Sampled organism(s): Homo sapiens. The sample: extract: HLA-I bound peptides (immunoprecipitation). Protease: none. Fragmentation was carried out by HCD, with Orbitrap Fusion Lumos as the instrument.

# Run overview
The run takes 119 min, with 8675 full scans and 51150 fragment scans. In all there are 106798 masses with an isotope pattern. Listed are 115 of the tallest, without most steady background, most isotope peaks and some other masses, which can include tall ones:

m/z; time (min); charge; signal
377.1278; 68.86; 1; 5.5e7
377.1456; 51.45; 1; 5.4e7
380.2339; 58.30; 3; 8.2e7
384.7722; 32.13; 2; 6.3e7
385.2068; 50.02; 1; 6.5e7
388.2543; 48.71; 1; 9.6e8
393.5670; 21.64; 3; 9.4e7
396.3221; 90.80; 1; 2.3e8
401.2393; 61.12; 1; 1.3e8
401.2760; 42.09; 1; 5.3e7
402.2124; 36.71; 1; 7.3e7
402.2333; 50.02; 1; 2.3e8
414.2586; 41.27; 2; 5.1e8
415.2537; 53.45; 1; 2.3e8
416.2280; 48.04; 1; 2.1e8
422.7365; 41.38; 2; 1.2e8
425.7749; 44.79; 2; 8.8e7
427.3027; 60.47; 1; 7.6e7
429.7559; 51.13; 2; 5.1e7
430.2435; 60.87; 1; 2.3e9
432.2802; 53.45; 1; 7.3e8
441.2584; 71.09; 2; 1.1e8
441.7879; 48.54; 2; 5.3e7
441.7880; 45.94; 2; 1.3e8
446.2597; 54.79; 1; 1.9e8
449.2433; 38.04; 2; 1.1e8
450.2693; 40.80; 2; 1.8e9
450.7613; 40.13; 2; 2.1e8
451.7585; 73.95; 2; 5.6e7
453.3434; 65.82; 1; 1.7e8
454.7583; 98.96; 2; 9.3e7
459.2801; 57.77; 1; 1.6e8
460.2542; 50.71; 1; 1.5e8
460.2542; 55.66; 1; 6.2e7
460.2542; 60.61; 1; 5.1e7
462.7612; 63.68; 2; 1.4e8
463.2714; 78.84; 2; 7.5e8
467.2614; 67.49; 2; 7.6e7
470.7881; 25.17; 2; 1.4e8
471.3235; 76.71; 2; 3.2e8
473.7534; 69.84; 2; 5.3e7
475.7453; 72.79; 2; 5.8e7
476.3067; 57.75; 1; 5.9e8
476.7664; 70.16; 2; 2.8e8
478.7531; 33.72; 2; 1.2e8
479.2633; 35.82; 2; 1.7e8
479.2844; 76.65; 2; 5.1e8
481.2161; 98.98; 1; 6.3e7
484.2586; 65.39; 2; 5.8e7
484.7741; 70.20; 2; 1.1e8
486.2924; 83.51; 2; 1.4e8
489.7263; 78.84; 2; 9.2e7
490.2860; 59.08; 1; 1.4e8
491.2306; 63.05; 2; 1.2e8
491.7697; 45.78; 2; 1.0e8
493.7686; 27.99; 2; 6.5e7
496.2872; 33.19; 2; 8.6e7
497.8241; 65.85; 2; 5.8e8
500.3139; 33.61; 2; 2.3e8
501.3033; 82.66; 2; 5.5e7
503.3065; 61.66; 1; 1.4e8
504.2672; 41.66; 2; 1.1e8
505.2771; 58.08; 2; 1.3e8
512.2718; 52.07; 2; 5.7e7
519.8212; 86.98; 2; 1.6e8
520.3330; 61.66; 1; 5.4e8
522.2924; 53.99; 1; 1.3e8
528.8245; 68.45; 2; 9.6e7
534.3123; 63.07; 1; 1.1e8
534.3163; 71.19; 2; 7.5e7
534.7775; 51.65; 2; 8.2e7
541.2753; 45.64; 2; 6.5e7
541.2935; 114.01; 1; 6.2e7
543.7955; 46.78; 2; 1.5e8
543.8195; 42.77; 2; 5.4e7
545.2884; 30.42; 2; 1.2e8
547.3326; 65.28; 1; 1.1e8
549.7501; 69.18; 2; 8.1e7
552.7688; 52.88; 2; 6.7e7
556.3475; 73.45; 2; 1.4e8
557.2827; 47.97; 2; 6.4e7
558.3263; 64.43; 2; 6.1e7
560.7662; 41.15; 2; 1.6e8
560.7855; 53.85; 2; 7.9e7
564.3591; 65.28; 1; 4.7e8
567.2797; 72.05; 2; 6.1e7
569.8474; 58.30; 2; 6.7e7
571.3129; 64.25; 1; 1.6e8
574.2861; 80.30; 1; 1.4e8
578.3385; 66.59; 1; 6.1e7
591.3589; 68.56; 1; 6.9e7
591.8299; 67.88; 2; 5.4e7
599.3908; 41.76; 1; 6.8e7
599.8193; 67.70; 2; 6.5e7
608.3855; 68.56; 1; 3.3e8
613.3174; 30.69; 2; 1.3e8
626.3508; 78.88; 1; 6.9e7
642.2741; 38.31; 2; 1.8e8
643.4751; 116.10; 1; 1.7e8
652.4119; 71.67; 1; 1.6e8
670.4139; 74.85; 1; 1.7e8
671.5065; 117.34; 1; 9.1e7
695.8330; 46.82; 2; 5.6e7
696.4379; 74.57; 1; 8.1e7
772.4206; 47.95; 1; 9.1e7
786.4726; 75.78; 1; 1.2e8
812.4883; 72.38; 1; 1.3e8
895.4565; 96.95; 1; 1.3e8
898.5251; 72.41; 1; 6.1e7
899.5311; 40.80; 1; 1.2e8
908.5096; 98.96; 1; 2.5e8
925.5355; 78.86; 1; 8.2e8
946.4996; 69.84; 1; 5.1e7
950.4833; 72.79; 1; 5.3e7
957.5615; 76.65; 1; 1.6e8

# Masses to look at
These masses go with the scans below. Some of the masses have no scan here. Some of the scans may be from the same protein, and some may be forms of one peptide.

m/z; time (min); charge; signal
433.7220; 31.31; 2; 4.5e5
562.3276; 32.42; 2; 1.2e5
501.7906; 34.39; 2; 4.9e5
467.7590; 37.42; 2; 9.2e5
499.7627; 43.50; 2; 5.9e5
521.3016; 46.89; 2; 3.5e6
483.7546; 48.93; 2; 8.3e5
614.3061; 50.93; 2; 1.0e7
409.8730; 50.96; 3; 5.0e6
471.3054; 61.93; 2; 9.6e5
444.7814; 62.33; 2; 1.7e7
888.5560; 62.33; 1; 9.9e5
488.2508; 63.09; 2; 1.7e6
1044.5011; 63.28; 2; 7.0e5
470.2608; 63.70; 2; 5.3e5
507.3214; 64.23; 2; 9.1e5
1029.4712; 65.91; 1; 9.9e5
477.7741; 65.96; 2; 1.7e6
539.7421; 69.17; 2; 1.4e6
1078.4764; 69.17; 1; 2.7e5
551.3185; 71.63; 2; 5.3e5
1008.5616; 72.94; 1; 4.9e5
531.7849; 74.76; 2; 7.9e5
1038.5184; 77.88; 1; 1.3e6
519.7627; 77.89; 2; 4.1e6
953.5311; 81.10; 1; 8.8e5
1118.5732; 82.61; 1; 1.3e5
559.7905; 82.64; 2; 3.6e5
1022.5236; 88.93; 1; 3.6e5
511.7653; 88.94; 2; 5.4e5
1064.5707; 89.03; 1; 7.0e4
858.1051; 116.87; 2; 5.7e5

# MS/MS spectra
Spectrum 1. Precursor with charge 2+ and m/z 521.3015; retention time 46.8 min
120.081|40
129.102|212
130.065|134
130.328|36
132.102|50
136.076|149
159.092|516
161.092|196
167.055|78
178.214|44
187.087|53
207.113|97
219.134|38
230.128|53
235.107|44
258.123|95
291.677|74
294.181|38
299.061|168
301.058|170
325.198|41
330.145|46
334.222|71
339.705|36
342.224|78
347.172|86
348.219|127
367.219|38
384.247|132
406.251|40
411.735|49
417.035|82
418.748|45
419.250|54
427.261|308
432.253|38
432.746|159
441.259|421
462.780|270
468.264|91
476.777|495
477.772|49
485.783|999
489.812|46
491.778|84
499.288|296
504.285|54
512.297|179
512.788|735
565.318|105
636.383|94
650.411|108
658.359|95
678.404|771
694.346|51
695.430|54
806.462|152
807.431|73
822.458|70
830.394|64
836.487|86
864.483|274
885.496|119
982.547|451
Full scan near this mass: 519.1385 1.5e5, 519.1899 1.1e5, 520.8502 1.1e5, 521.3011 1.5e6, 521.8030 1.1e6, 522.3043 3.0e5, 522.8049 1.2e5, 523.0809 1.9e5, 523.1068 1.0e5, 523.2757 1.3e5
Peak identities: {"y2 +AA": 161.09, "y3 +W": 347.17, "y6 +PTL": 658.36, "y8 +AR": 885.50, "b3 +RAR": 384.25, "b5^2 +PT": 291.68, "b6 +L": 695.43, "b6^2": 348.22, "b7^2 +W": 441.26, "b8^2 +A": 476.78, "b3-NH3": 367.22, "b5-NH3": 565.32, "b6-NH3": 678.40, "b6-NH3^2": 339.71, "b7-NH3": 864.48, "b7-H2O^2": 432.25, "b7-NH3^2": 432.75, "b8-NH3^2": 468.26, "p-H2O^2": 512.30, "p-NH3^2": 512.79, "internal WA-CO": 230.13, "internal WA": 258.12, "internal ARP": 325.20, "W immonium": 159.09}
Likeliest peptide: RARPTLWAA
Certainty: very strong, 99%

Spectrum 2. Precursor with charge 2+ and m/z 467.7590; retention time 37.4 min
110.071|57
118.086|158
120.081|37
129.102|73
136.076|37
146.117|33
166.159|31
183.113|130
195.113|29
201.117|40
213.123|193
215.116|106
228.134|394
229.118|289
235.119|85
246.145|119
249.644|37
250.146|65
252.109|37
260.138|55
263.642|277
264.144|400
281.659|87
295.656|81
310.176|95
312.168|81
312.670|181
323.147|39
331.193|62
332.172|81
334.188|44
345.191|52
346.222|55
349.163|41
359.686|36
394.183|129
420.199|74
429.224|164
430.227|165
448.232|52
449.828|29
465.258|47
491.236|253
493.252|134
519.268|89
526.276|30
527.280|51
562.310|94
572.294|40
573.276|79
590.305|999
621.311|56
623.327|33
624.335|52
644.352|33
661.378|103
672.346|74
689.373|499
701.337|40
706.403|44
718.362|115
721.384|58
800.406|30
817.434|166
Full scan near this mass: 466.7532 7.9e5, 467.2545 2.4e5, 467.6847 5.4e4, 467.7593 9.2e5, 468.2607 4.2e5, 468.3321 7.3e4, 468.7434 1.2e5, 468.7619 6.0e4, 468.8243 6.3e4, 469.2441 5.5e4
Peak identities: {"y1 +V": 118.09, "y2 +Q": 246.15, "b3 +VPH": 334.19, "b4 +N": 448.23, "b5 +A": 519.27, "b5^2": 260.14, "b6 +A": 590.31, "b6^2": 295.66, "b7 +V": 689.37, "b7^2": 345.19, "b8 +Q": 817.43, "y2-H2O": 228.13, "y2-NH3": 229.12, "b6-H2O": 572.29, "b6-NH3": 573.28, "b7-NH3": 672.35, "b8-NH3": 800.41, "a6": 562.31, "a7": 661.38, "internal PH": 235.12, "internal HN": 252.11, "internal HNA": 323.15, "internal PHN": 349.16, "internal HNAA": 394.18, "internal PHNA": 420.20, "internal PHNAA": 491.24, "H immonium": 110.07}
Likeliest peptide: VPHNAAVQV
Certainty: very strong, 98%

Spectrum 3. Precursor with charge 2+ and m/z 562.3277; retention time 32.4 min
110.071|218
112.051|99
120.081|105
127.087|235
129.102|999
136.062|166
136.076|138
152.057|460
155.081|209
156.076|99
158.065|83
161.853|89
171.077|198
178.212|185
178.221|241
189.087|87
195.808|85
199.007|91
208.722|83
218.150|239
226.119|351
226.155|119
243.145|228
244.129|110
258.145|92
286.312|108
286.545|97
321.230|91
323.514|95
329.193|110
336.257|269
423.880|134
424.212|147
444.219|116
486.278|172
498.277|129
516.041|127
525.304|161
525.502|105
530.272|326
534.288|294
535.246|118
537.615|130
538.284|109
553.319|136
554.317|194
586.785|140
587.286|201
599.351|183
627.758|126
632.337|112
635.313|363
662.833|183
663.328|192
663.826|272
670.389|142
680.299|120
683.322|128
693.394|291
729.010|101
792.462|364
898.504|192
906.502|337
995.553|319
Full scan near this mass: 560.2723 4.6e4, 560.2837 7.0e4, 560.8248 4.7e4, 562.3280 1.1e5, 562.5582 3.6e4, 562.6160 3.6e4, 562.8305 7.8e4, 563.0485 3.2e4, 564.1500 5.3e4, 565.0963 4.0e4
Peak identities: {"y2 +KA": 218.15, "y6": 599.35, "y7 +A": 670.39, "y9 +LD": 898.50, "y10 +P": 995.55, "y10^2": 498.28, "b2 +KP": 226.16, "b5 +LDA": 525.30, "b7 +PA": 693.39, "b8 +V": 792.46, "b9 +N": 906.50, "b3-H2O": 321.23, "p-H2O^2": 553.32}
Likeliest peptide: KPLDAPAVNKA
Certainty: very strong, 99%

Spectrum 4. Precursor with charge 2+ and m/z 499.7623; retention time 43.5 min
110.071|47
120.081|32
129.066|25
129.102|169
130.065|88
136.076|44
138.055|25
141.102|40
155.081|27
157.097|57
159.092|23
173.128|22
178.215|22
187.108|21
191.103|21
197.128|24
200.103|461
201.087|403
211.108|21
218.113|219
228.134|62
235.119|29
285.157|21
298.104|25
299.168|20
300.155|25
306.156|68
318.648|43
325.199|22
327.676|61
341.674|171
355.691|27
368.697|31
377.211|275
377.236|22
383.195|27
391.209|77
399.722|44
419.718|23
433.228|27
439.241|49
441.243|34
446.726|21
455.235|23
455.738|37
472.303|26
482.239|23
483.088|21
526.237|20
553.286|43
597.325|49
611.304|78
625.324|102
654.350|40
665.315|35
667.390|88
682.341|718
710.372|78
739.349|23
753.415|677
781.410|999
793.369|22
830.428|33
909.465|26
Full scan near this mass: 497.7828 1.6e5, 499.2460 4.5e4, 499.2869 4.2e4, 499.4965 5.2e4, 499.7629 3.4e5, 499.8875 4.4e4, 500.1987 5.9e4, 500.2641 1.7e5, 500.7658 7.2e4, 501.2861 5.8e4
Peak identities: {"y2 +QA": 218.11, "y7": 830.43, "b3 +APR": 325.20, "b4 +N": 439.24, "b5 +W": 625.32, "b6 +G": 682.34, "b6^2": 341.67, "b7 +V": 781.41, "b7^2": 391.21, "b8 +Q": 909.47, "b8^2": 455.24, "y2-H2O": 200.10, "y2-NH3": 201.09, "y3-NH3": 300.16, "b6-NH3": 665.32, "b8-NH3^2": 446.73, "a2": 141.10, "a5": 597.33, "a6": 654.35, "a7": 753.42, "internal GV-CO": 129.10, "internal GV": 157.10, "internal VQ": 228.13, "internal GVQ": 285.16, "internal PRNWG": 611.30, "internal PRNWGV": 710.37, "W immonium": 159.09}
Likeliest peptide: APRNWGVQA
Certainty: very strong, 99%

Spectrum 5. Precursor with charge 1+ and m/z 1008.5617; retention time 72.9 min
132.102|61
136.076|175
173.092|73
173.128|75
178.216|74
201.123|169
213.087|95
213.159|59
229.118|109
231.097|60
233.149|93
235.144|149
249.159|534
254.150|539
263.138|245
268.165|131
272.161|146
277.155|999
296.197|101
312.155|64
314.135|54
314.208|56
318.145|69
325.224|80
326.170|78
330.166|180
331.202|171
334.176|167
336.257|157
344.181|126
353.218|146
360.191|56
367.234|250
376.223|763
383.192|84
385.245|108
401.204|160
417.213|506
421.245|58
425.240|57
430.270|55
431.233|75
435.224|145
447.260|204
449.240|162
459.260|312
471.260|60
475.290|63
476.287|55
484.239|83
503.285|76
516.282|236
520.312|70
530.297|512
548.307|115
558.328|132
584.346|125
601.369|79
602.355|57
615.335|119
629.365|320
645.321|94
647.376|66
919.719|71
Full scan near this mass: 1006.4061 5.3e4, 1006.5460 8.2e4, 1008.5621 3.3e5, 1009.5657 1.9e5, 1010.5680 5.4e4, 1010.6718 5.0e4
Peak identities: {"y1 +L": 132.10, "y2 +T": 233.15, "b2 +IY": 277.16, "b3 +V": 376.22, "b4 +A": 447.26, "b5 +T": 548.31, "b6 +V": 647.38, "y3-H2O": 344.18, "y6-H2O": 615.34, "b5-H2O": 530.30, "b6-H2O": 629.37, "a2": 249.16, "a5": 520.31, "internal VAT-H2O": 254.15, "internal VAT": 272.16, "internal TVE-H2O": 312.16, "internal TVE": 330.17, "internal YVA": 334.18, "internal ATVE": 401.20, "internal YVAT": 435.22, "Y immonium": 136.08}
Likeliest peptide: IYVATVETL
Certainty: moderate, 80%
Lower-ranked matches: VYLASLETL (very weak, 15%)
Another sequence also explains some of the peaks.

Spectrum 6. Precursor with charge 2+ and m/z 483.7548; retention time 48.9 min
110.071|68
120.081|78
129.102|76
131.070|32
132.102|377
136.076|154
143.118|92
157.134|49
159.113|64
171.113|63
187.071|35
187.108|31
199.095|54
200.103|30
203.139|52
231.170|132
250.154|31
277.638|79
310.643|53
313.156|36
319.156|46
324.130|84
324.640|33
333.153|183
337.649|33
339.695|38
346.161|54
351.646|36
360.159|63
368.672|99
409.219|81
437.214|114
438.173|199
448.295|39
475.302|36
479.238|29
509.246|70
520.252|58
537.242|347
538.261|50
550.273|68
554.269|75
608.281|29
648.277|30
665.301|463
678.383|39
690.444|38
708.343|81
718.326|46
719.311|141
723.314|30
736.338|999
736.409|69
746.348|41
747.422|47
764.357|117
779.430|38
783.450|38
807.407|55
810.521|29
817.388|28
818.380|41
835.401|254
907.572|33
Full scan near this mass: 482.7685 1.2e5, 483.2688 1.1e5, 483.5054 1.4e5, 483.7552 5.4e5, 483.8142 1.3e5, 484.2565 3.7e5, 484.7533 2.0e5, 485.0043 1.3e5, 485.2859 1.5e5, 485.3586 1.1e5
Peak identities: {"y1 +I": 132.10, "y2 +V": 231.17, "b2 +DA": 187.07, "b3 +H": 324.13, "b4 +N": 438.17, "b5 +V": 537.24, "b6 +Q": 665.30, "b6^2": 333.15, "b7 +A": 736.34, "b7^2": 368.67, "b8 +V": 835.40, "b6-NH3": 648.28, "b6-NH3^2": 324.64, "b7-H2O": 718.33, "b7-NH3": 719.31, "b7-NH3^2": 360.16, "b8-H2O": 817.39, "b8-NH3": 818.38, "a5": 509.25, "a7": 708.34, "a8": 807.41, "internal AV-CO": 143.12, "internal AV": 171.11, "internal QA": 200.10, "internal HNVQ": 479.24, "H immonium": 110.07}
Likeliest peptide: DAHNVQAVI
Certainty: very strong, 99%

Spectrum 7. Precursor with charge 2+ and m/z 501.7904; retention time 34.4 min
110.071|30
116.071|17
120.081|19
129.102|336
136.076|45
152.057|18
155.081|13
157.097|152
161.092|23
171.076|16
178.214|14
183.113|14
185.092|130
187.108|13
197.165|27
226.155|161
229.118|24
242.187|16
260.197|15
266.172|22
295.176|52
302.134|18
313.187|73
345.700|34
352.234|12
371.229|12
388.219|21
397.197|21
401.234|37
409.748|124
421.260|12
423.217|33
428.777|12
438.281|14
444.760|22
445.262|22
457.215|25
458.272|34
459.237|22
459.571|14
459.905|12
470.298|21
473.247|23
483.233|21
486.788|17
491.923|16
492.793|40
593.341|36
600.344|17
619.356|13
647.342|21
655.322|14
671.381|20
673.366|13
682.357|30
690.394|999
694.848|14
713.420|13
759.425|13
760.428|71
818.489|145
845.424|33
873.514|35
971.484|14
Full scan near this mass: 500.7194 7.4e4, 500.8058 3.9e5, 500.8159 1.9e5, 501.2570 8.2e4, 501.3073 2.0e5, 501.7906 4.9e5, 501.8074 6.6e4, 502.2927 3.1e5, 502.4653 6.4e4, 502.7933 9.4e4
Peak identities: {"y5": 593.34, "y6 +P": 690.39, "y6^2": 345.70, "y7 +K": 818.49, "y7^2": 409.75, "y8^2 +P": 458.27, "b2 +SP": 185.09, "b3 +K": 313.19, "y6-NH3": 673.37, "y7-NH3^2": 401.23, "b3-H2O": 295.18, "a2": 157.10, "internal PK": 226.16, "internal PALR": 438.28, "Y immonium": 136.08}
Likeliest peptide: SPKPALRYA
Certainty: strong, 90%

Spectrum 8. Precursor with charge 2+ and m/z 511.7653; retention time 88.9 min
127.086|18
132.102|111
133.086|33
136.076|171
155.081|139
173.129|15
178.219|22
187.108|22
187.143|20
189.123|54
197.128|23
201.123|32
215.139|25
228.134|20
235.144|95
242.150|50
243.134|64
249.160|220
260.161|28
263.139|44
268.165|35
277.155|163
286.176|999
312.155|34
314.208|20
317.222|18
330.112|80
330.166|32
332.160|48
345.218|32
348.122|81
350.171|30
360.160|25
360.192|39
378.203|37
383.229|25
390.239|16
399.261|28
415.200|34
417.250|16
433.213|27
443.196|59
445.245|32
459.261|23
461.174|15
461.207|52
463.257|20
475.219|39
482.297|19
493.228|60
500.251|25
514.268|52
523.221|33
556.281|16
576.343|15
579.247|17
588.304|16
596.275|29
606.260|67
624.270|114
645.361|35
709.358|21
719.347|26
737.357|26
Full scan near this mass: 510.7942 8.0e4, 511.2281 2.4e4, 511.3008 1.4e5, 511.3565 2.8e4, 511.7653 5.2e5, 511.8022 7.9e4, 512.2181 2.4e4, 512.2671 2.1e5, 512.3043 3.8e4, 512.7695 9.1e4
Peak identities: {"y1 +L": 132.10, "y2 +G": 189.12, "y3 +P": 286.18, "y4 +L": 399.26, "b2 +YI": 277.16, "b4 +MD": 523.22, "b5 +T": 624.27, "b6 +L": 737.36, "y3-H2O": 268.17, "y5-H2O": 482.30, "b5-H2O": 606.26, "b6-H2O": 719.35, "a2": 249.16, "a5": 596.28, "a6": 709.36, "internal PG-CO": 127.09, "internal PG": 155.08, "internal TL-CO": 187.14, "internal TL-H2O": 197.13, "internal TL": 215.14, "internal DTL-H2O": 312.16, "internal MDT-H2O": 330.11, "internal DTL": 330.17, "internal MDT": 348.12, "internal IMD": 360.16, "internal IMDT": 461.21, "Y immonium": 136.08}
Likeliest peptide: YIMDTLPGL
Certainty: very strong, 99%

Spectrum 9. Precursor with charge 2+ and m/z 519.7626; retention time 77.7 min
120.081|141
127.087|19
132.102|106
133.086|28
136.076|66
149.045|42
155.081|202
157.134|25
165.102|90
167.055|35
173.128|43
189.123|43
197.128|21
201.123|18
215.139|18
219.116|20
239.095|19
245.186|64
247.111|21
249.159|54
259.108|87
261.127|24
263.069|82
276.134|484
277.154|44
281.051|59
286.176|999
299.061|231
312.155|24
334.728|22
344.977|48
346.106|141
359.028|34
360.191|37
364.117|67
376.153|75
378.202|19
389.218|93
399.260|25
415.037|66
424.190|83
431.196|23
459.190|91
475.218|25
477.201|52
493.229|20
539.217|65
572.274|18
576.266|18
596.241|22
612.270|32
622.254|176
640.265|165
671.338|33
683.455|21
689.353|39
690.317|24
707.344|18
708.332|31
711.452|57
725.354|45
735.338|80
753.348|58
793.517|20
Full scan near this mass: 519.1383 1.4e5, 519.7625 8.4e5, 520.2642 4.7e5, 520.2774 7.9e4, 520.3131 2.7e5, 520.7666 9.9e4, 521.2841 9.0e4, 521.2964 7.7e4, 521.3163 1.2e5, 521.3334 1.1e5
Compared with scan 8, this peptide measures about 15.99 Da heavier. Recurring here: that scan's b2, y1, y2, y3 and y4. Shifted by that mass: that scan's b4 to 539.22, b5 to 640.27, b6 to 753.35.
Peak identities: {"y1 +L": 132.10, "y2 +G": 189.12, "y3 +P": 286.18, "y4 +L": 399.26, "b2 +YI": 277.15, "b3 +M(+15.99)": 424.19, "b4 +D": 539.22, "b5 +T": 640.27, "b6 +L": 753.35, "b3-CH4SO": 360.19, "b4-CH4SO": 475.22, "b5-CH4SO": 576.27, "b5-H2O": 622.25, "b6-CH4SO": 689.35, "b6-H2O": 735.34, "a2": 249.16, "a5": 612.27, "a6": 725.35, "internal M(+15.99)DT-H2O": 346.11, "internal M(+15.99)DT": 364.12, "internal IM(+15.99)D": 376.15, "internal IM(+15.99)DT": 477.20, "Y immonium": 136.08}
Likeliest peptide: YIM(+15.99)DTLPGL
Certainty: very strong, 99%

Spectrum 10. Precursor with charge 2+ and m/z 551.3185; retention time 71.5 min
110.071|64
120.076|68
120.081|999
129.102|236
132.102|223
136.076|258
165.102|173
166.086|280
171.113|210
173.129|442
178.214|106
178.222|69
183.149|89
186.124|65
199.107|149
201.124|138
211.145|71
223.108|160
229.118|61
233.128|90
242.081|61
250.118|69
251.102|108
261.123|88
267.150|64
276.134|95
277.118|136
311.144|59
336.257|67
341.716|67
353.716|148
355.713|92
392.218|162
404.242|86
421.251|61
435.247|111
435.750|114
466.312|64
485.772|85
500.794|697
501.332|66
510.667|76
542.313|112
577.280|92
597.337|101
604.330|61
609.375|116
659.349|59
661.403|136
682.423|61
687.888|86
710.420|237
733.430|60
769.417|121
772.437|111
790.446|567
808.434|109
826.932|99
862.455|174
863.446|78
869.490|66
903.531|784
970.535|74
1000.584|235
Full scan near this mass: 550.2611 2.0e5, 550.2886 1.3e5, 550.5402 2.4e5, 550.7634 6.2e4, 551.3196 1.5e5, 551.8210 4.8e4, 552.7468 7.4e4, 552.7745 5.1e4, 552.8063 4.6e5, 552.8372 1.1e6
Peak identities: {"y1 +L": 132.10, "y3 +PY": 392.22, "y5 +RI": 661.40, "y6 +E": 790.45, "y7 +I": 903.53, "y8 +P": 1000.58, "y8^2": 500.79, "b2 +TP": 199.11, "b5 +IER": 597.34, "b6 +I": 710.42, "b6^2": 355.71, "b7^2 +P": 404.24, "b8 +Y": 970.54, "b8^2": 485.77, "y6-H2O": 772.44, "a2": 171.11, "a6": 682.42, "p-H2O^2": 542.31, "internal PI-CO": 183.15, "internal PI": 211.15, "internal PY-CO": 233.13, "internal PY": 261.12, "internal PIERI": 609.38, "Y immonium": 136.08}
Likeliest peptide: TPIERIPYL
Certainty: very strong, 99%

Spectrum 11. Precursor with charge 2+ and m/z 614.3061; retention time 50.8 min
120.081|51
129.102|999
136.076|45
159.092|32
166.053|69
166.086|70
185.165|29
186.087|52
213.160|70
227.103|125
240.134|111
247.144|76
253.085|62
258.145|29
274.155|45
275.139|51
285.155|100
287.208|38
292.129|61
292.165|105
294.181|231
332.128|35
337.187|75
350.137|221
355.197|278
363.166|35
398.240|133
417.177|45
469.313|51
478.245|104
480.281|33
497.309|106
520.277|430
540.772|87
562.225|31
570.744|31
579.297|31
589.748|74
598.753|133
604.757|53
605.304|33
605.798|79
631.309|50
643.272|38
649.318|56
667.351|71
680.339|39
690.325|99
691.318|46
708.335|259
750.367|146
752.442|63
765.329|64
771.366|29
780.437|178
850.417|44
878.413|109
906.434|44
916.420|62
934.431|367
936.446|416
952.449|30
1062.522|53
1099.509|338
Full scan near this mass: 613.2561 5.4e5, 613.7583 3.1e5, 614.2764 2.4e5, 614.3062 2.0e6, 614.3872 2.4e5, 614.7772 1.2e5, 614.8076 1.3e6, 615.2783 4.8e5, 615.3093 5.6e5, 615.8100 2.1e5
Peak identities: {"y1 +F": 166.09, "y2 +K": 294.18, "y4 +PE": 520.28, "y5 +E": 649.32, "y6 +T": 750.37, "y7 +W": 936.45, "y8 +Y": 1099.51, "b2 +KY": 292.17, "b3 +W": 478.25, "b4 +T": 579.30, "b5 +E": 708.34, "b7 +PE": 934.43, "b8 +K": 1062.52, "y5-H2O": 631.31, "b2-H2O": 274.16, "b2-NH3": 275.14, "b5-H2O": 690.33, "b7-H2O": 916.42, "a5": 680.34, "a7": 906.43, "p-H2O^2": 605.30, "p-NH3^2": 605.80, "internal EP": 227.10, "internal EK-H2O": 240.13, "internal EK": 258.15, "internal PEK-H2O": 337.19, "internal PEK": 355.20, "internal WTE": 417.18, "F immonium": 120.08, "Y immonium": 136.08, "W immonium": 159.09}
Likeliest peptide: KYWTEPEKF
Certainty: very strong, 99%

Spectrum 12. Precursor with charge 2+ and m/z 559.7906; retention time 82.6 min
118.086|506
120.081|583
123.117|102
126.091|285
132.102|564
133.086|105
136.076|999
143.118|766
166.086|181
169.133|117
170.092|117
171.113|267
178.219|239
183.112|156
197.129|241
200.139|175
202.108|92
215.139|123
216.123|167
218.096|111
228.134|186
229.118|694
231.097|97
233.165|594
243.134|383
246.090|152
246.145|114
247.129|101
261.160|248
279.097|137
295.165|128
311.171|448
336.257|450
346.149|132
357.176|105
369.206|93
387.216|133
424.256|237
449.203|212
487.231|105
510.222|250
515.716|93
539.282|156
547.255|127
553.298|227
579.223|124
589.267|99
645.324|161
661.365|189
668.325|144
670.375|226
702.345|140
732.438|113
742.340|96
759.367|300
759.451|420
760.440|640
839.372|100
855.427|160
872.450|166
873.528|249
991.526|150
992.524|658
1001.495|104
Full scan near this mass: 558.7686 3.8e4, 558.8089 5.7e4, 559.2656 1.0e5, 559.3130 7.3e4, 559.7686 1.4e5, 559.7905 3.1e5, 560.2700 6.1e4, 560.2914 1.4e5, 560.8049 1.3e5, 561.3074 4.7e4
Peak identities: {"y1 +V": 118.09, "y2 +E": 247.13, "y6": 670.38, "b2 +GL": 171.11, "b4 +YD": 449.20, "b6 +PV": 645.32, "b7 +N": 759.37, "b8 +L": 872.45, "b9 +E": 1001.50, "y2-H2O": 229.12, "b7-NH3": 742.34, "b8-NH3": 855.43, "a2": 143.12, "internal PVN": 311.17, "internal NLE": 357.18, "internal PVNL": 424.26, "internal PVNLE": 553.30, "Y immonium": 136.08}
Likeliest peptide: GLYDPVNLEV
Certainty: very strong, 99%

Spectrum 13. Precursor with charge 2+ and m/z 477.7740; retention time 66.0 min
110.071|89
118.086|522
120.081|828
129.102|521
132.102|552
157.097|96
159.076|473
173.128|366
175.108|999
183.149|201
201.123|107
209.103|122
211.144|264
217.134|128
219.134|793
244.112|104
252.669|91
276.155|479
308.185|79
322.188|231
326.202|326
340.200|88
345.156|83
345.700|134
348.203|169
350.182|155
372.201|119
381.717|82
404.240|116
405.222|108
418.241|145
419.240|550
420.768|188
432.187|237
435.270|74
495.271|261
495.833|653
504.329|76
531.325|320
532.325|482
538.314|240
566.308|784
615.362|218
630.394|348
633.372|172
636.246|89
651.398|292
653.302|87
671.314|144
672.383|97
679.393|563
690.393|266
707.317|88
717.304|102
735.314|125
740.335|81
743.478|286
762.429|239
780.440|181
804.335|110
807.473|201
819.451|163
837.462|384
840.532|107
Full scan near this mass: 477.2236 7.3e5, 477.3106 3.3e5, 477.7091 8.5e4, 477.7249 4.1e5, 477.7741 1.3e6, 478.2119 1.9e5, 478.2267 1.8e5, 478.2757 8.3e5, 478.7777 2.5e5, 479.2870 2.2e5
Peak identities: {"y1 +V": 118.09, "y2 +G": 175.11, "y3 +T": 276.16, "y8": 807.47, "y8^2": 404.24, "b4": 495.27, "b5 +A": 566.31, "b6 +I": 679.39, "b6^2": 340.20, "b7 +T": 780.44, "b8 +G": 837.46, "y2-H2O": 157.10, "b7-H2O": 762.43, "b7-H2O^2": 381.72, "b8-H2O": 819.45, "a2": 217.13, "a5": 538.31, "a6": 651.40, "internal IHA": 322.19, "internal PIH": 348.20, "internal PIHA": 419.24, "internal IHAI": 435.27, "internal PIHAI": 532.33, "internal PIHAIT": 633.37, "H immonium": 110.07, "F immonium": 120.08}
Likeliest peptide: FPIHAITGV
Certainty: very strong, 99%

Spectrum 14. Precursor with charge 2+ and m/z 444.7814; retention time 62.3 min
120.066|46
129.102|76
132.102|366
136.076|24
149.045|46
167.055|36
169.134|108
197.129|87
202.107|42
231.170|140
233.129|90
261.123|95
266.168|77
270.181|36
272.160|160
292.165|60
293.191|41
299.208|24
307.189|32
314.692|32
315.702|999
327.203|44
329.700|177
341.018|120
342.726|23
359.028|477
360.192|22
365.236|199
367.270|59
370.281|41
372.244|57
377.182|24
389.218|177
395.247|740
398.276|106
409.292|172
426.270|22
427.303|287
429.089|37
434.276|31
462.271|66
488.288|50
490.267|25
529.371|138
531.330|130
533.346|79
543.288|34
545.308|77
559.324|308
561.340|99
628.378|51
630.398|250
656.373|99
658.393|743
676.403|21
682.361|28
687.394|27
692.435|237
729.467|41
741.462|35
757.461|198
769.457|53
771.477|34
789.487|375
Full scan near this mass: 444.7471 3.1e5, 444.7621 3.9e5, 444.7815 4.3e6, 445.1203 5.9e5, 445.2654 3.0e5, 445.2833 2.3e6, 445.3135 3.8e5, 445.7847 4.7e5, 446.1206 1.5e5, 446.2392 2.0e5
Peak identities: {"y1 +I": 132.10, "y2 +V": 231.17, "y5 +KGI": 529.37, "y6 +Y": 692.44, "y7 +P": 789.49, "y7^2": 395.25, "b2 +VP": 197.13, "b3 +Y": 360.19, "b4 +K": 488.29, "b5 +G": 545.31, "b6 +I": 658.39, "b6^2": 329.70, "b7 +V": 757.46, "a2": 169.13, "a6": 630.40, "a7": 729.47, "internal PY-CO": 233.13, "internal PY": 261.12, "internal GIV": 270.18, "internal YK": 292.17, "internal KGI": 299.21, "internal PYK": 389.22, "internal KGIV": 398.28, "internal YKGI": 462.27, "internal PYKGI": 559.32, "Y immonium": 136.08}
Likeliest peptide: VPYKGIVI
Certainty: strong, 95%

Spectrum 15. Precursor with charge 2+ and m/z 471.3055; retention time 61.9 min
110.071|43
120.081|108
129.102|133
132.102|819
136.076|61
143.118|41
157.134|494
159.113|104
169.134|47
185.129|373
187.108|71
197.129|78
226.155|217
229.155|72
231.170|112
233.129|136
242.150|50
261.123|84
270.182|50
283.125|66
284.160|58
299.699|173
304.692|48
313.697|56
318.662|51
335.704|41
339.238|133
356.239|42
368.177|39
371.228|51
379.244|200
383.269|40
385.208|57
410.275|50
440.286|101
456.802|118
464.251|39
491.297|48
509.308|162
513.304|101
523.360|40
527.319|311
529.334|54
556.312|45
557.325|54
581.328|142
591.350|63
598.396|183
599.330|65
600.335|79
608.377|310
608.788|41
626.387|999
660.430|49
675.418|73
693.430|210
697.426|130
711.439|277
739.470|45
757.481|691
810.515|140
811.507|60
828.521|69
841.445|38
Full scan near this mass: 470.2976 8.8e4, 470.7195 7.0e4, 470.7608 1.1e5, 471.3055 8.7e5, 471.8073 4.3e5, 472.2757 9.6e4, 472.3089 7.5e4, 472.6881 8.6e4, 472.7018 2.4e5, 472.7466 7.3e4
Peak identities: {"y1 +I": 132.10, "y2 +V": 231.17, "y6": 660.43, "y7 +P": 757.48, "y7^2": 379.24, "y8 +A": 828.52, "b2 +IA": 185.13, "b4 +PK": 410.28, "b5 +I": 523.36, "b7 +TS": 711.44, "b8 +V": 810.52, "y7-H2O": 739.47, "b4-NH3^2": 197.13, "b7-H2O": 693.43, "a2": 157.13, "internal SV-CO": 159.11, "internal SV": 187.11, "internal PK": 226.16, "internal PKI": 339.24, "internal PKIT": 440.29, "internal PKITS": 527.32, "internal PKITSV": 626.39}
Likeliest peptide: IAPKITSVI
Certainty: very strong, 99%

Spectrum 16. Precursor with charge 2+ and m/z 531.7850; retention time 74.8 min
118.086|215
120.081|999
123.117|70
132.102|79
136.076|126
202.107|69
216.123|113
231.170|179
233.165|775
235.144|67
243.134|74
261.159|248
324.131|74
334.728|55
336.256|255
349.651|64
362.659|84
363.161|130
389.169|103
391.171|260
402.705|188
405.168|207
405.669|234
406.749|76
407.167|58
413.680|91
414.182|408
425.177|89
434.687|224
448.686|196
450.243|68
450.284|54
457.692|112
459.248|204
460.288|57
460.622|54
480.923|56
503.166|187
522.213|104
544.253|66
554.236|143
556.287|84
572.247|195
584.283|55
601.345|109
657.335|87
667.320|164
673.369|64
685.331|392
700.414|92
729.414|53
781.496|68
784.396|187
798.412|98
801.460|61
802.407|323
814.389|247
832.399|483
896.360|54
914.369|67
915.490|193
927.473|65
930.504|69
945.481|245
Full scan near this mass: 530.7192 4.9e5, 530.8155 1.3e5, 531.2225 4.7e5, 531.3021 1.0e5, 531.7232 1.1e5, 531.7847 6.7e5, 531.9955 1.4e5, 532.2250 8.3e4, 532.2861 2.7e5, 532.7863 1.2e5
Peak identities: {"y1 +V": 118.09, "y2 +L": 231.17, "y6": 673.37, "y7 +E": 802.41, "y8 +L": 915.49, "b2 +FL": 261.16, "b5 +EGH": 584.28, "b6 +T": 685.33, "b7 +F": 832.40, "b8 +L": 945.48, "y7-H2O": 784.40, "b6-H2O": 667.32, "b7-H2O": 814.39, "b8-H2O": 927.47, "a2": 233.17, "a5": 556.29, "a6": 657.34, "internal LE": 243.13, "internal EGH": 324.13, "internal EGHT": 425.18, "F immonium": 120.08}
Likeliest peptide: FLEGHTFLV
Certainty: very strong, 99%

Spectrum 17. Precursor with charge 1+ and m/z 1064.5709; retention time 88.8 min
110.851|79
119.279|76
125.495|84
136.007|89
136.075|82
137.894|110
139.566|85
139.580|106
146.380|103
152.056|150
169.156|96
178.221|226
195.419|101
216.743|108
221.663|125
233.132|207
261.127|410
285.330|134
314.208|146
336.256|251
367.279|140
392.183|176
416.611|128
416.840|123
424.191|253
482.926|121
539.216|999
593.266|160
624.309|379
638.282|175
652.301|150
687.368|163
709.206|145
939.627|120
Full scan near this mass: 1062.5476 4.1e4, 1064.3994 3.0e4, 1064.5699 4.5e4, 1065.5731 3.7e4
Peak identities: {"y3 +PVV": 314.21, "b2 +M(+15.99)L": 261.13, "b3 +Y": 424.19, "b4 +D": 539.22, "b5 +I": 652.30, "b6-CH4SO": 687.37, "a2": 233.13, "a5": 624.31, "internal LYD": 392.18, "Y immonium": 136.08}
Likeliest peptide: M(+15.99)LYDIVPVV
Certainty: very strong, 99%

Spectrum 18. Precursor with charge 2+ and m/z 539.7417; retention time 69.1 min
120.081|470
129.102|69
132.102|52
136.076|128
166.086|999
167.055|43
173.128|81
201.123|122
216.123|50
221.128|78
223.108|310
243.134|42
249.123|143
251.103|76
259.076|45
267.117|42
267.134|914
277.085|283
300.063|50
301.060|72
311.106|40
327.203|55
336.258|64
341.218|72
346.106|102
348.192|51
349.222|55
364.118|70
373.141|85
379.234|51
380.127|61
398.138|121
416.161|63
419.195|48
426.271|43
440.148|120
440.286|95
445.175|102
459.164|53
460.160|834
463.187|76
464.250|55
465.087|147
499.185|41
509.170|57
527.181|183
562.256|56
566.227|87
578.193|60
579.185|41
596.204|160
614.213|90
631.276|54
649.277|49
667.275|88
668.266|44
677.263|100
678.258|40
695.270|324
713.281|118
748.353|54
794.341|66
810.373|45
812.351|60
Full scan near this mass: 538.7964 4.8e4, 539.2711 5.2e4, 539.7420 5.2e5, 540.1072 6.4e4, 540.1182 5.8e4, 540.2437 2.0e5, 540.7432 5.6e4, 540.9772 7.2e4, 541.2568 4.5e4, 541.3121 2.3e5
Peak identities: {"y1 +F": 166.09, "y2 +T": 267.13, "b2 +SY": 251.10, "b3 +M(+15.99)": 398.14, "b4 +E": 527.18, "b5 +S": 614.21, "b6 +V": 713.28, "b7 +V": 812.35, "y2-H2O": 249.12, "y3-H2O": 348.19, "y7-H2O": 810.37, "b3-H2O": 380.13, "b4-H2O": 509.17, "b5-H2O": 596.20, "b6-H2O": 695.27, "b7-CH4SO": 748.35, "b7-H2O": 794.34, "a2": 223.11, "a4": 499.19, "internal VT-CO": 173.13, "internal VT": 201.12, "internal M(+15.99)E-H2O": 259.08, "internal M(+15.99)E": 277.09, "internal YM(+15.99)": 311.11, "internal M(+15.99)ES-H2O": 346.11, "internal M(+15.99)ES": 364.12, "internal YM(+15.99)E": 440.15, "internal M(+15.99)ESV": 463.19, "F immonium": 120.08, "Y immonium": 136.08}
Likeliest peptide: SYM(+15.99)ESVVTF
Certainty: very strong, 99%

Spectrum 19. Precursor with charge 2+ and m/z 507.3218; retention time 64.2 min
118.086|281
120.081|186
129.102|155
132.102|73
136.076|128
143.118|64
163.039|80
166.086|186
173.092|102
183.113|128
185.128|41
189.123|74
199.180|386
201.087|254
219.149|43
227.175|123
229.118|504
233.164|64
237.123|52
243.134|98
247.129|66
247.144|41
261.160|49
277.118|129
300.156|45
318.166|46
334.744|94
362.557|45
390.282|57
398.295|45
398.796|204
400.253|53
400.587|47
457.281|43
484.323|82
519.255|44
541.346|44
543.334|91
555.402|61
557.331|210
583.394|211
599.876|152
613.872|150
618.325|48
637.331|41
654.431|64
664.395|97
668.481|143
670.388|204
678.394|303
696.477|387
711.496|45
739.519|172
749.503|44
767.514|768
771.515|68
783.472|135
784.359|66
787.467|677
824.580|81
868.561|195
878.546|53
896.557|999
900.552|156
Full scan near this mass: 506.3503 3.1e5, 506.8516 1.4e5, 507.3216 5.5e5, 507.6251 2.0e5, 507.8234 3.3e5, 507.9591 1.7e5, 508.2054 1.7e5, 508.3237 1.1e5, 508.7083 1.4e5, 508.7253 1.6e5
Peak identities: {"y1 +V": 118.09, "y2 +E": 247.13, "y3 +A": 318.17, "y7": 787.47, "y8 +L": 900.55, "b2 +LL": 227.18, "b4 +TR": 484.32, "b5 +V": 583.39, "b6 +I": 696.48, "b7 +A": 767.51, "b8 +E": 896.56, "y2-H2O": 229.12, "y3-H2O": 300.16, "b7-H2O": 749.50, "b8-H2O": 878.55, "a2": 199.18, "a5": 555.40, "a6": 668.48, "a7": 739.52, "a8": 868.56, "internal AE-CO": 173.09, "internal IA": 185.13, "internal AE": 201.09}
Likeliest peptide: LLTRVIAEV
Certainty: very strong, 99%

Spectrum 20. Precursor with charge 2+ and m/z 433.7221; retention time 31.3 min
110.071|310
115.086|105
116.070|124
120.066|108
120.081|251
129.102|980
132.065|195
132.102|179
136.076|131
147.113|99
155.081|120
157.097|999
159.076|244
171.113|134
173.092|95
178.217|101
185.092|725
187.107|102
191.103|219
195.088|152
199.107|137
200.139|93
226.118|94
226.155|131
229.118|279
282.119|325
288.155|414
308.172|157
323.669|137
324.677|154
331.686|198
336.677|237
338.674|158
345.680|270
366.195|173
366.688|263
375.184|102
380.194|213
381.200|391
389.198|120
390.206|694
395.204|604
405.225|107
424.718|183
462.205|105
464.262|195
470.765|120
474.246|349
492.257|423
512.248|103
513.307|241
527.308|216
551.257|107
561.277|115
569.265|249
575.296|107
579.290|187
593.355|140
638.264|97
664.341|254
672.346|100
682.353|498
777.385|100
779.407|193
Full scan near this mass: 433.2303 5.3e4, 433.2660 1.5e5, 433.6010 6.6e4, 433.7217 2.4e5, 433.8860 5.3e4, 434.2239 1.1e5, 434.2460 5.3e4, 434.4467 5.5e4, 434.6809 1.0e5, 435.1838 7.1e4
Peak identities: {"y2 +TA": 191.10, "y3 +P": 288.16, "y4 +S": 375.18, "y5 +H": 512.25, "y6 +G": 569.27, "y7 +L": 682.35, "y8 +P": 779.41, "y8^2": 390.21, "b2 +SP": 185.09, "b5 +LGH": 492.26, "b6 +S": 579.29, "b7^2 +P": 338.67, "b8 +T": 777.39, "b8^2": 389.20, "y2-H2O": 173.09, "y6-H2O": 551.26, "y7-H2O": 664.34, "y8-H2O^2": 381.20, "b5-H2O": 474.25, "b6-H2O": 561.28, "b8-H2O^2": 380.19, "a2": 157.10, "a5": 464.26, "p-H2O^2": 424.72, "internal LG": 171.11, "internal GH": 195.09, "internal PT": 199.11, "internal GHS": 282.12, "internal LGH": 308.17, "internal LGHS": 395.20, "internal PLGH": 405.23, "H immonium": 110.07}
Likeliest peptide: SPLGHSPTA
Certainty: very strong, 99%

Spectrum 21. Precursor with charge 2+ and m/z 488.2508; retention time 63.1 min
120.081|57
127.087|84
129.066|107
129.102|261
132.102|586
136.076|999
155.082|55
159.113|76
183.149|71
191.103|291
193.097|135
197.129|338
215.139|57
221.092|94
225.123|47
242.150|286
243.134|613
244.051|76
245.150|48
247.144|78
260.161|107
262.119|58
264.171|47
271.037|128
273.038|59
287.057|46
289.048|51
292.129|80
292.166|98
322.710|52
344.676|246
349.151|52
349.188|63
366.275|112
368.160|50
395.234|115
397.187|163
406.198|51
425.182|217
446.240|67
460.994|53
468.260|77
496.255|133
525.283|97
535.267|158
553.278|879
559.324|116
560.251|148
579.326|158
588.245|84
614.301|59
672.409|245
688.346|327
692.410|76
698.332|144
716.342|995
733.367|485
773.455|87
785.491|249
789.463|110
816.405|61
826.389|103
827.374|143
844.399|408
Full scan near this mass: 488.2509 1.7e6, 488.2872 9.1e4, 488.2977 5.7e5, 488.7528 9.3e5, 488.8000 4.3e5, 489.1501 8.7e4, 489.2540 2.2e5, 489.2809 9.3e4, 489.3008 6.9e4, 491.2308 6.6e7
Peak identities: {"y1 +L": 132.10, "y2 +Q": 260.16, "b2 +KY": 292.17, "b3 +G": 349.19, "b4 +F": 496.26, "b5 +G": 553.28, "b6 +Y": 716.34, "b7 +Q": 844.40, "y2-H2O": 242.15, "y2-NH3": 243.13, "y3-NH3": 406.20, "b5-H2O": 535.27, "b6-H2O": 698.33, "b7-H2O": 826.39, "b7-NH3": 827.37, "a2": 264.17, "a4": 468.26, "a5": 525.28, "a6": 688.35, "a7": 816.41, "internal YG-CO": 193.10, "internal YG": 221.09, "internal GFG": 262.12, "internal YQ": 292.13, "internal GYQ": 349.15, "internal YGF": 368.16, "internal YGFG": 425.18, "F immonium": 120.08, "Y immonium": 136.08}
Likeliest peptide: KYGFGYQL
Certainty: very strong, 99%

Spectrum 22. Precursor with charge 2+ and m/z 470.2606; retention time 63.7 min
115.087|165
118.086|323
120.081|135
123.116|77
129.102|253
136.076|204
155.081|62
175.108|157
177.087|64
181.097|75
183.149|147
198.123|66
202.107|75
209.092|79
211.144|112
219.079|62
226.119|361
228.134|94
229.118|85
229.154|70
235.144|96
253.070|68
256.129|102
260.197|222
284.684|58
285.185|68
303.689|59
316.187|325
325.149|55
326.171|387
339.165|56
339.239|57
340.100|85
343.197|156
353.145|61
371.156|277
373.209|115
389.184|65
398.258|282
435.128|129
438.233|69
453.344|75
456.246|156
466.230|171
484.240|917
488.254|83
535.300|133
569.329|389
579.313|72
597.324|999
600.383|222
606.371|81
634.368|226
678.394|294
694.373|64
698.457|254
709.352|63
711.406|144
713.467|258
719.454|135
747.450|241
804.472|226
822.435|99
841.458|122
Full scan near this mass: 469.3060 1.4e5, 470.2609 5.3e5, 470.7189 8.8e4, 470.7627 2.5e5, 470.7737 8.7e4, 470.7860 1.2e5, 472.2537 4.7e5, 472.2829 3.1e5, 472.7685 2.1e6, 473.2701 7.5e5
Peak identities: {"y1 +V": 118.09, "y3 +PQ": 343.20, "b2 +IP": 211.14, "b5 +ASD": 484.24, "b6 +L": 597.32, "b7 +P": 694.37, "b8 +Q": 822.44, "y2-H2O": 228.13, "y2-NH3": 229.12, "y3-NH3": 326.17, "b5-H2O": 466.23, "b6-H2O": 579.31, "a2": 183.15, "a5": 456.25, "a6": 569.33, "internal PAS": 256.13, "internal PASD": 371.16}
Likeliest peptide: IPASDLPQV
Certainty: very strong, 98%

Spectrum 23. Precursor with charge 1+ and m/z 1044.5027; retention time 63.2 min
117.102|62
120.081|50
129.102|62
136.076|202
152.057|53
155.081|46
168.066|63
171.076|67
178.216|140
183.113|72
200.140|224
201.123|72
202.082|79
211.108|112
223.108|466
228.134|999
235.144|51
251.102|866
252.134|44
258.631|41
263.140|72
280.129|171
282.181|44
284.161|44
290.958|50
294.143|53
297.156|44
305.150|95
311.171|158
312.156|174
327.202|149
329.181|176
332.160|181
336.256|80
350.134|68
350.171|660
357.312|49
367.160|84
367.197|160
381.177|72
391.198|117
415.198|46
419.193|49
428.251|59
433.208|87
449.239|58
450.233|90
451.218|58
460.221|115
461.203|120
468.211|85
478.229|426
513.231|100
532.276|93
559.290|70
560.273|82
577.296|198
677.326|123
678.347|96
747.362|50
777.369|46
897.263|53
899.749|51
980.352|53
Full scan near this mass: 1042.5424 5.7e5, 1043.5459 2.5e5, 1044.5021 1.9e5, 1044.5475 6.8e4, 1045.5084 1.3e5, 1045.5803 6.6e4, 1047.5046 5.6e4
Peak identities: {"y2 +NF": 280.13, "y3 +S": 367.16, "y4 +T": 468.21, "b2 +SY": 251.10, "b3 +V": 350.17, "b4 +Q": 478.23, "b5 +V": 577.30, "b6 +T": 678.35, "y6-H2O": 677.33, "b4-H2O": 460.22, "b4-NH3": 461.20, "b5-H2O": 559.29, "b5-NH3": 560.27, "b7-H2O": 747.36, "a2": 223.11, "a4": 450.23, "internal VT-H2O": 183.11, "internal VQ-CO": 200.14, "internal VT": 201.12, "internal SN": 202.08, "internal VQ": 228.13, "internal YV-CO": 235.14, "internal YV": 263.14, "internal QVT-H2O": 311.17, "internal VQV": 327.20, "internal QVT": 329.18, "internal YVQ": 391.20, "internal VQVT": 428.25, "F immonium": 120.08, "Y immonium": 136.08}
Likeliest peptide: SYVQVTSNF
Certainty: very strong, 99%

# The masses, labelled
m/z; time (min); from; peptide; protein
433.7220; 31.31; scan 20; SPLGHSPTA; WIZ
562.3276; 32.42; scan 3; KPLDAPAVNKA; WIZ
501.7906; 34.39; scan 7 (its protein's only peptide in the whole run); SPKPALRYA; COPG2 (rests on one peptide)
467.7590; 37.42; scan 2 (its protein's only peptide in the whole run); VPHNAAVQV; MVP (rests on one peptide)
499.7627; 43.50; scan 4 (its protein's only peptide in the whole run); APRNWGVQA; CIMAP1B (rests on one peptide)
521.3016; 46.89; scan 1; RARPTLWAA; IGFBP3
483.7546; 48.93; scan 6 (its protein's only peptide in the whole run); DAHNVQAVI; CEP95 (rests on one peptide)
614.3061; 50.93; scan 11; KYWTEPEKF; CYP3A4 (or a close relative)
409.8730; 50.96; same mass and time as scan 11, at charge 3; KYWTEPEKF; CYP3A4 (or a close relative)
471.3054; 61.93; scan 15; IAPKITSVI; SPEN
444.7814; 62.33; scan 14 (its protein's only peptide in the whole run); VPYKGIVI; SLC10A1 (rests on one peptide)
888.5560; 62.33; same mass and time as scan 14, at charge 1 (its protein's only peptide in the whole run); VPYKGIVI; SLC10A1 (rests on one peptide)
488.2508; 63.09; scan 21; KYGFGYQL; PLK2 (or a close relative)
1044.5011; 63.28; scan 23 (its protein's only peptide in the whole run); SYVQVTSNF; AFF4 (rests on one peptide)
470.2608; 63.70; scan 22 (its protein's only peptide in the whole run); IPASDLPQV; MYO1D (rests on one peptide)
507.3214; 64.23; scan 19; LLTRVIAEV; SNTB1
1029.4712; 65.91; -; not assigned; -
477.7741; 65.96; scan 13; FPIHAITGV; MYO9B
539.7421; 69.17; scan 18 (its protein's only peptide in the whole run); SYM(+15.99)ESVVTF; BCAS3 (rests on one peptide)
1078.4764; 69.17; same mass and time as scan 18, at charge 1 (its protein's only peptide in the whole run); SYM(+15.99)ESVVTF; BCAS3 (rests on one peptide)
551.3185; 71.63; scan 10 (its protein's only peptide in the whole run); TPIERIPYL; ARID5B (rests on one peptide)
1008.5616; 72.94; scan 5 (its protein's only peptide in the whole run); IYVATVETL (uncertain); ACAD11, if the peptide is right (rests on one peptide)
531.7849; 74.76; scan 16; FLEGHTFLV; F8
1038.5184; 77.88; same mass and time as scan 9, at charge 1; YIM(+15.99)DTLPGL; F8
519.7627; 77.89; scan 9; YIM(+15.99)DTLPGL; F8
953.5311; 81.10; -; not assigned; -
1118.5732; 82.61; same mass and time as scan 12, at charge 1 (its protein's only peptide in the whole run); GLYDPVNLEV; MRO (rests on one peptide)
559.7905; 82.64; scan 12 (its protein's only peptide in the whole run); GLYDPVNLEV; MRO (rests on one peptide)
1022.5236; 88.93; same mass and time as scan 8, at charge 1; YIMDTLPGL; F8
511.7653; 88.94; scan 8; YIMDTLPGL; F8
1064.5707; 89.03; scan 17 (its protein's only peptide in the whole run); M(+15.99)LYDIVPVV; MB21D2 (rests on one peptide)
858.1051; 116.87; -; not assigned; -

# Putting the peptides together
- Scans 3 and 20: 2 peptides of Protein Wiz (WIZ, O95785). These scans cover residues 955-965 and 1146-1154 of its 1651 residues.
- Scans 8, 9 and 16: 2 peptides of Coagulation factor VIII (F8, P00451). These scans cover residues 289-297 and 1943-1951 of its 2351 residues.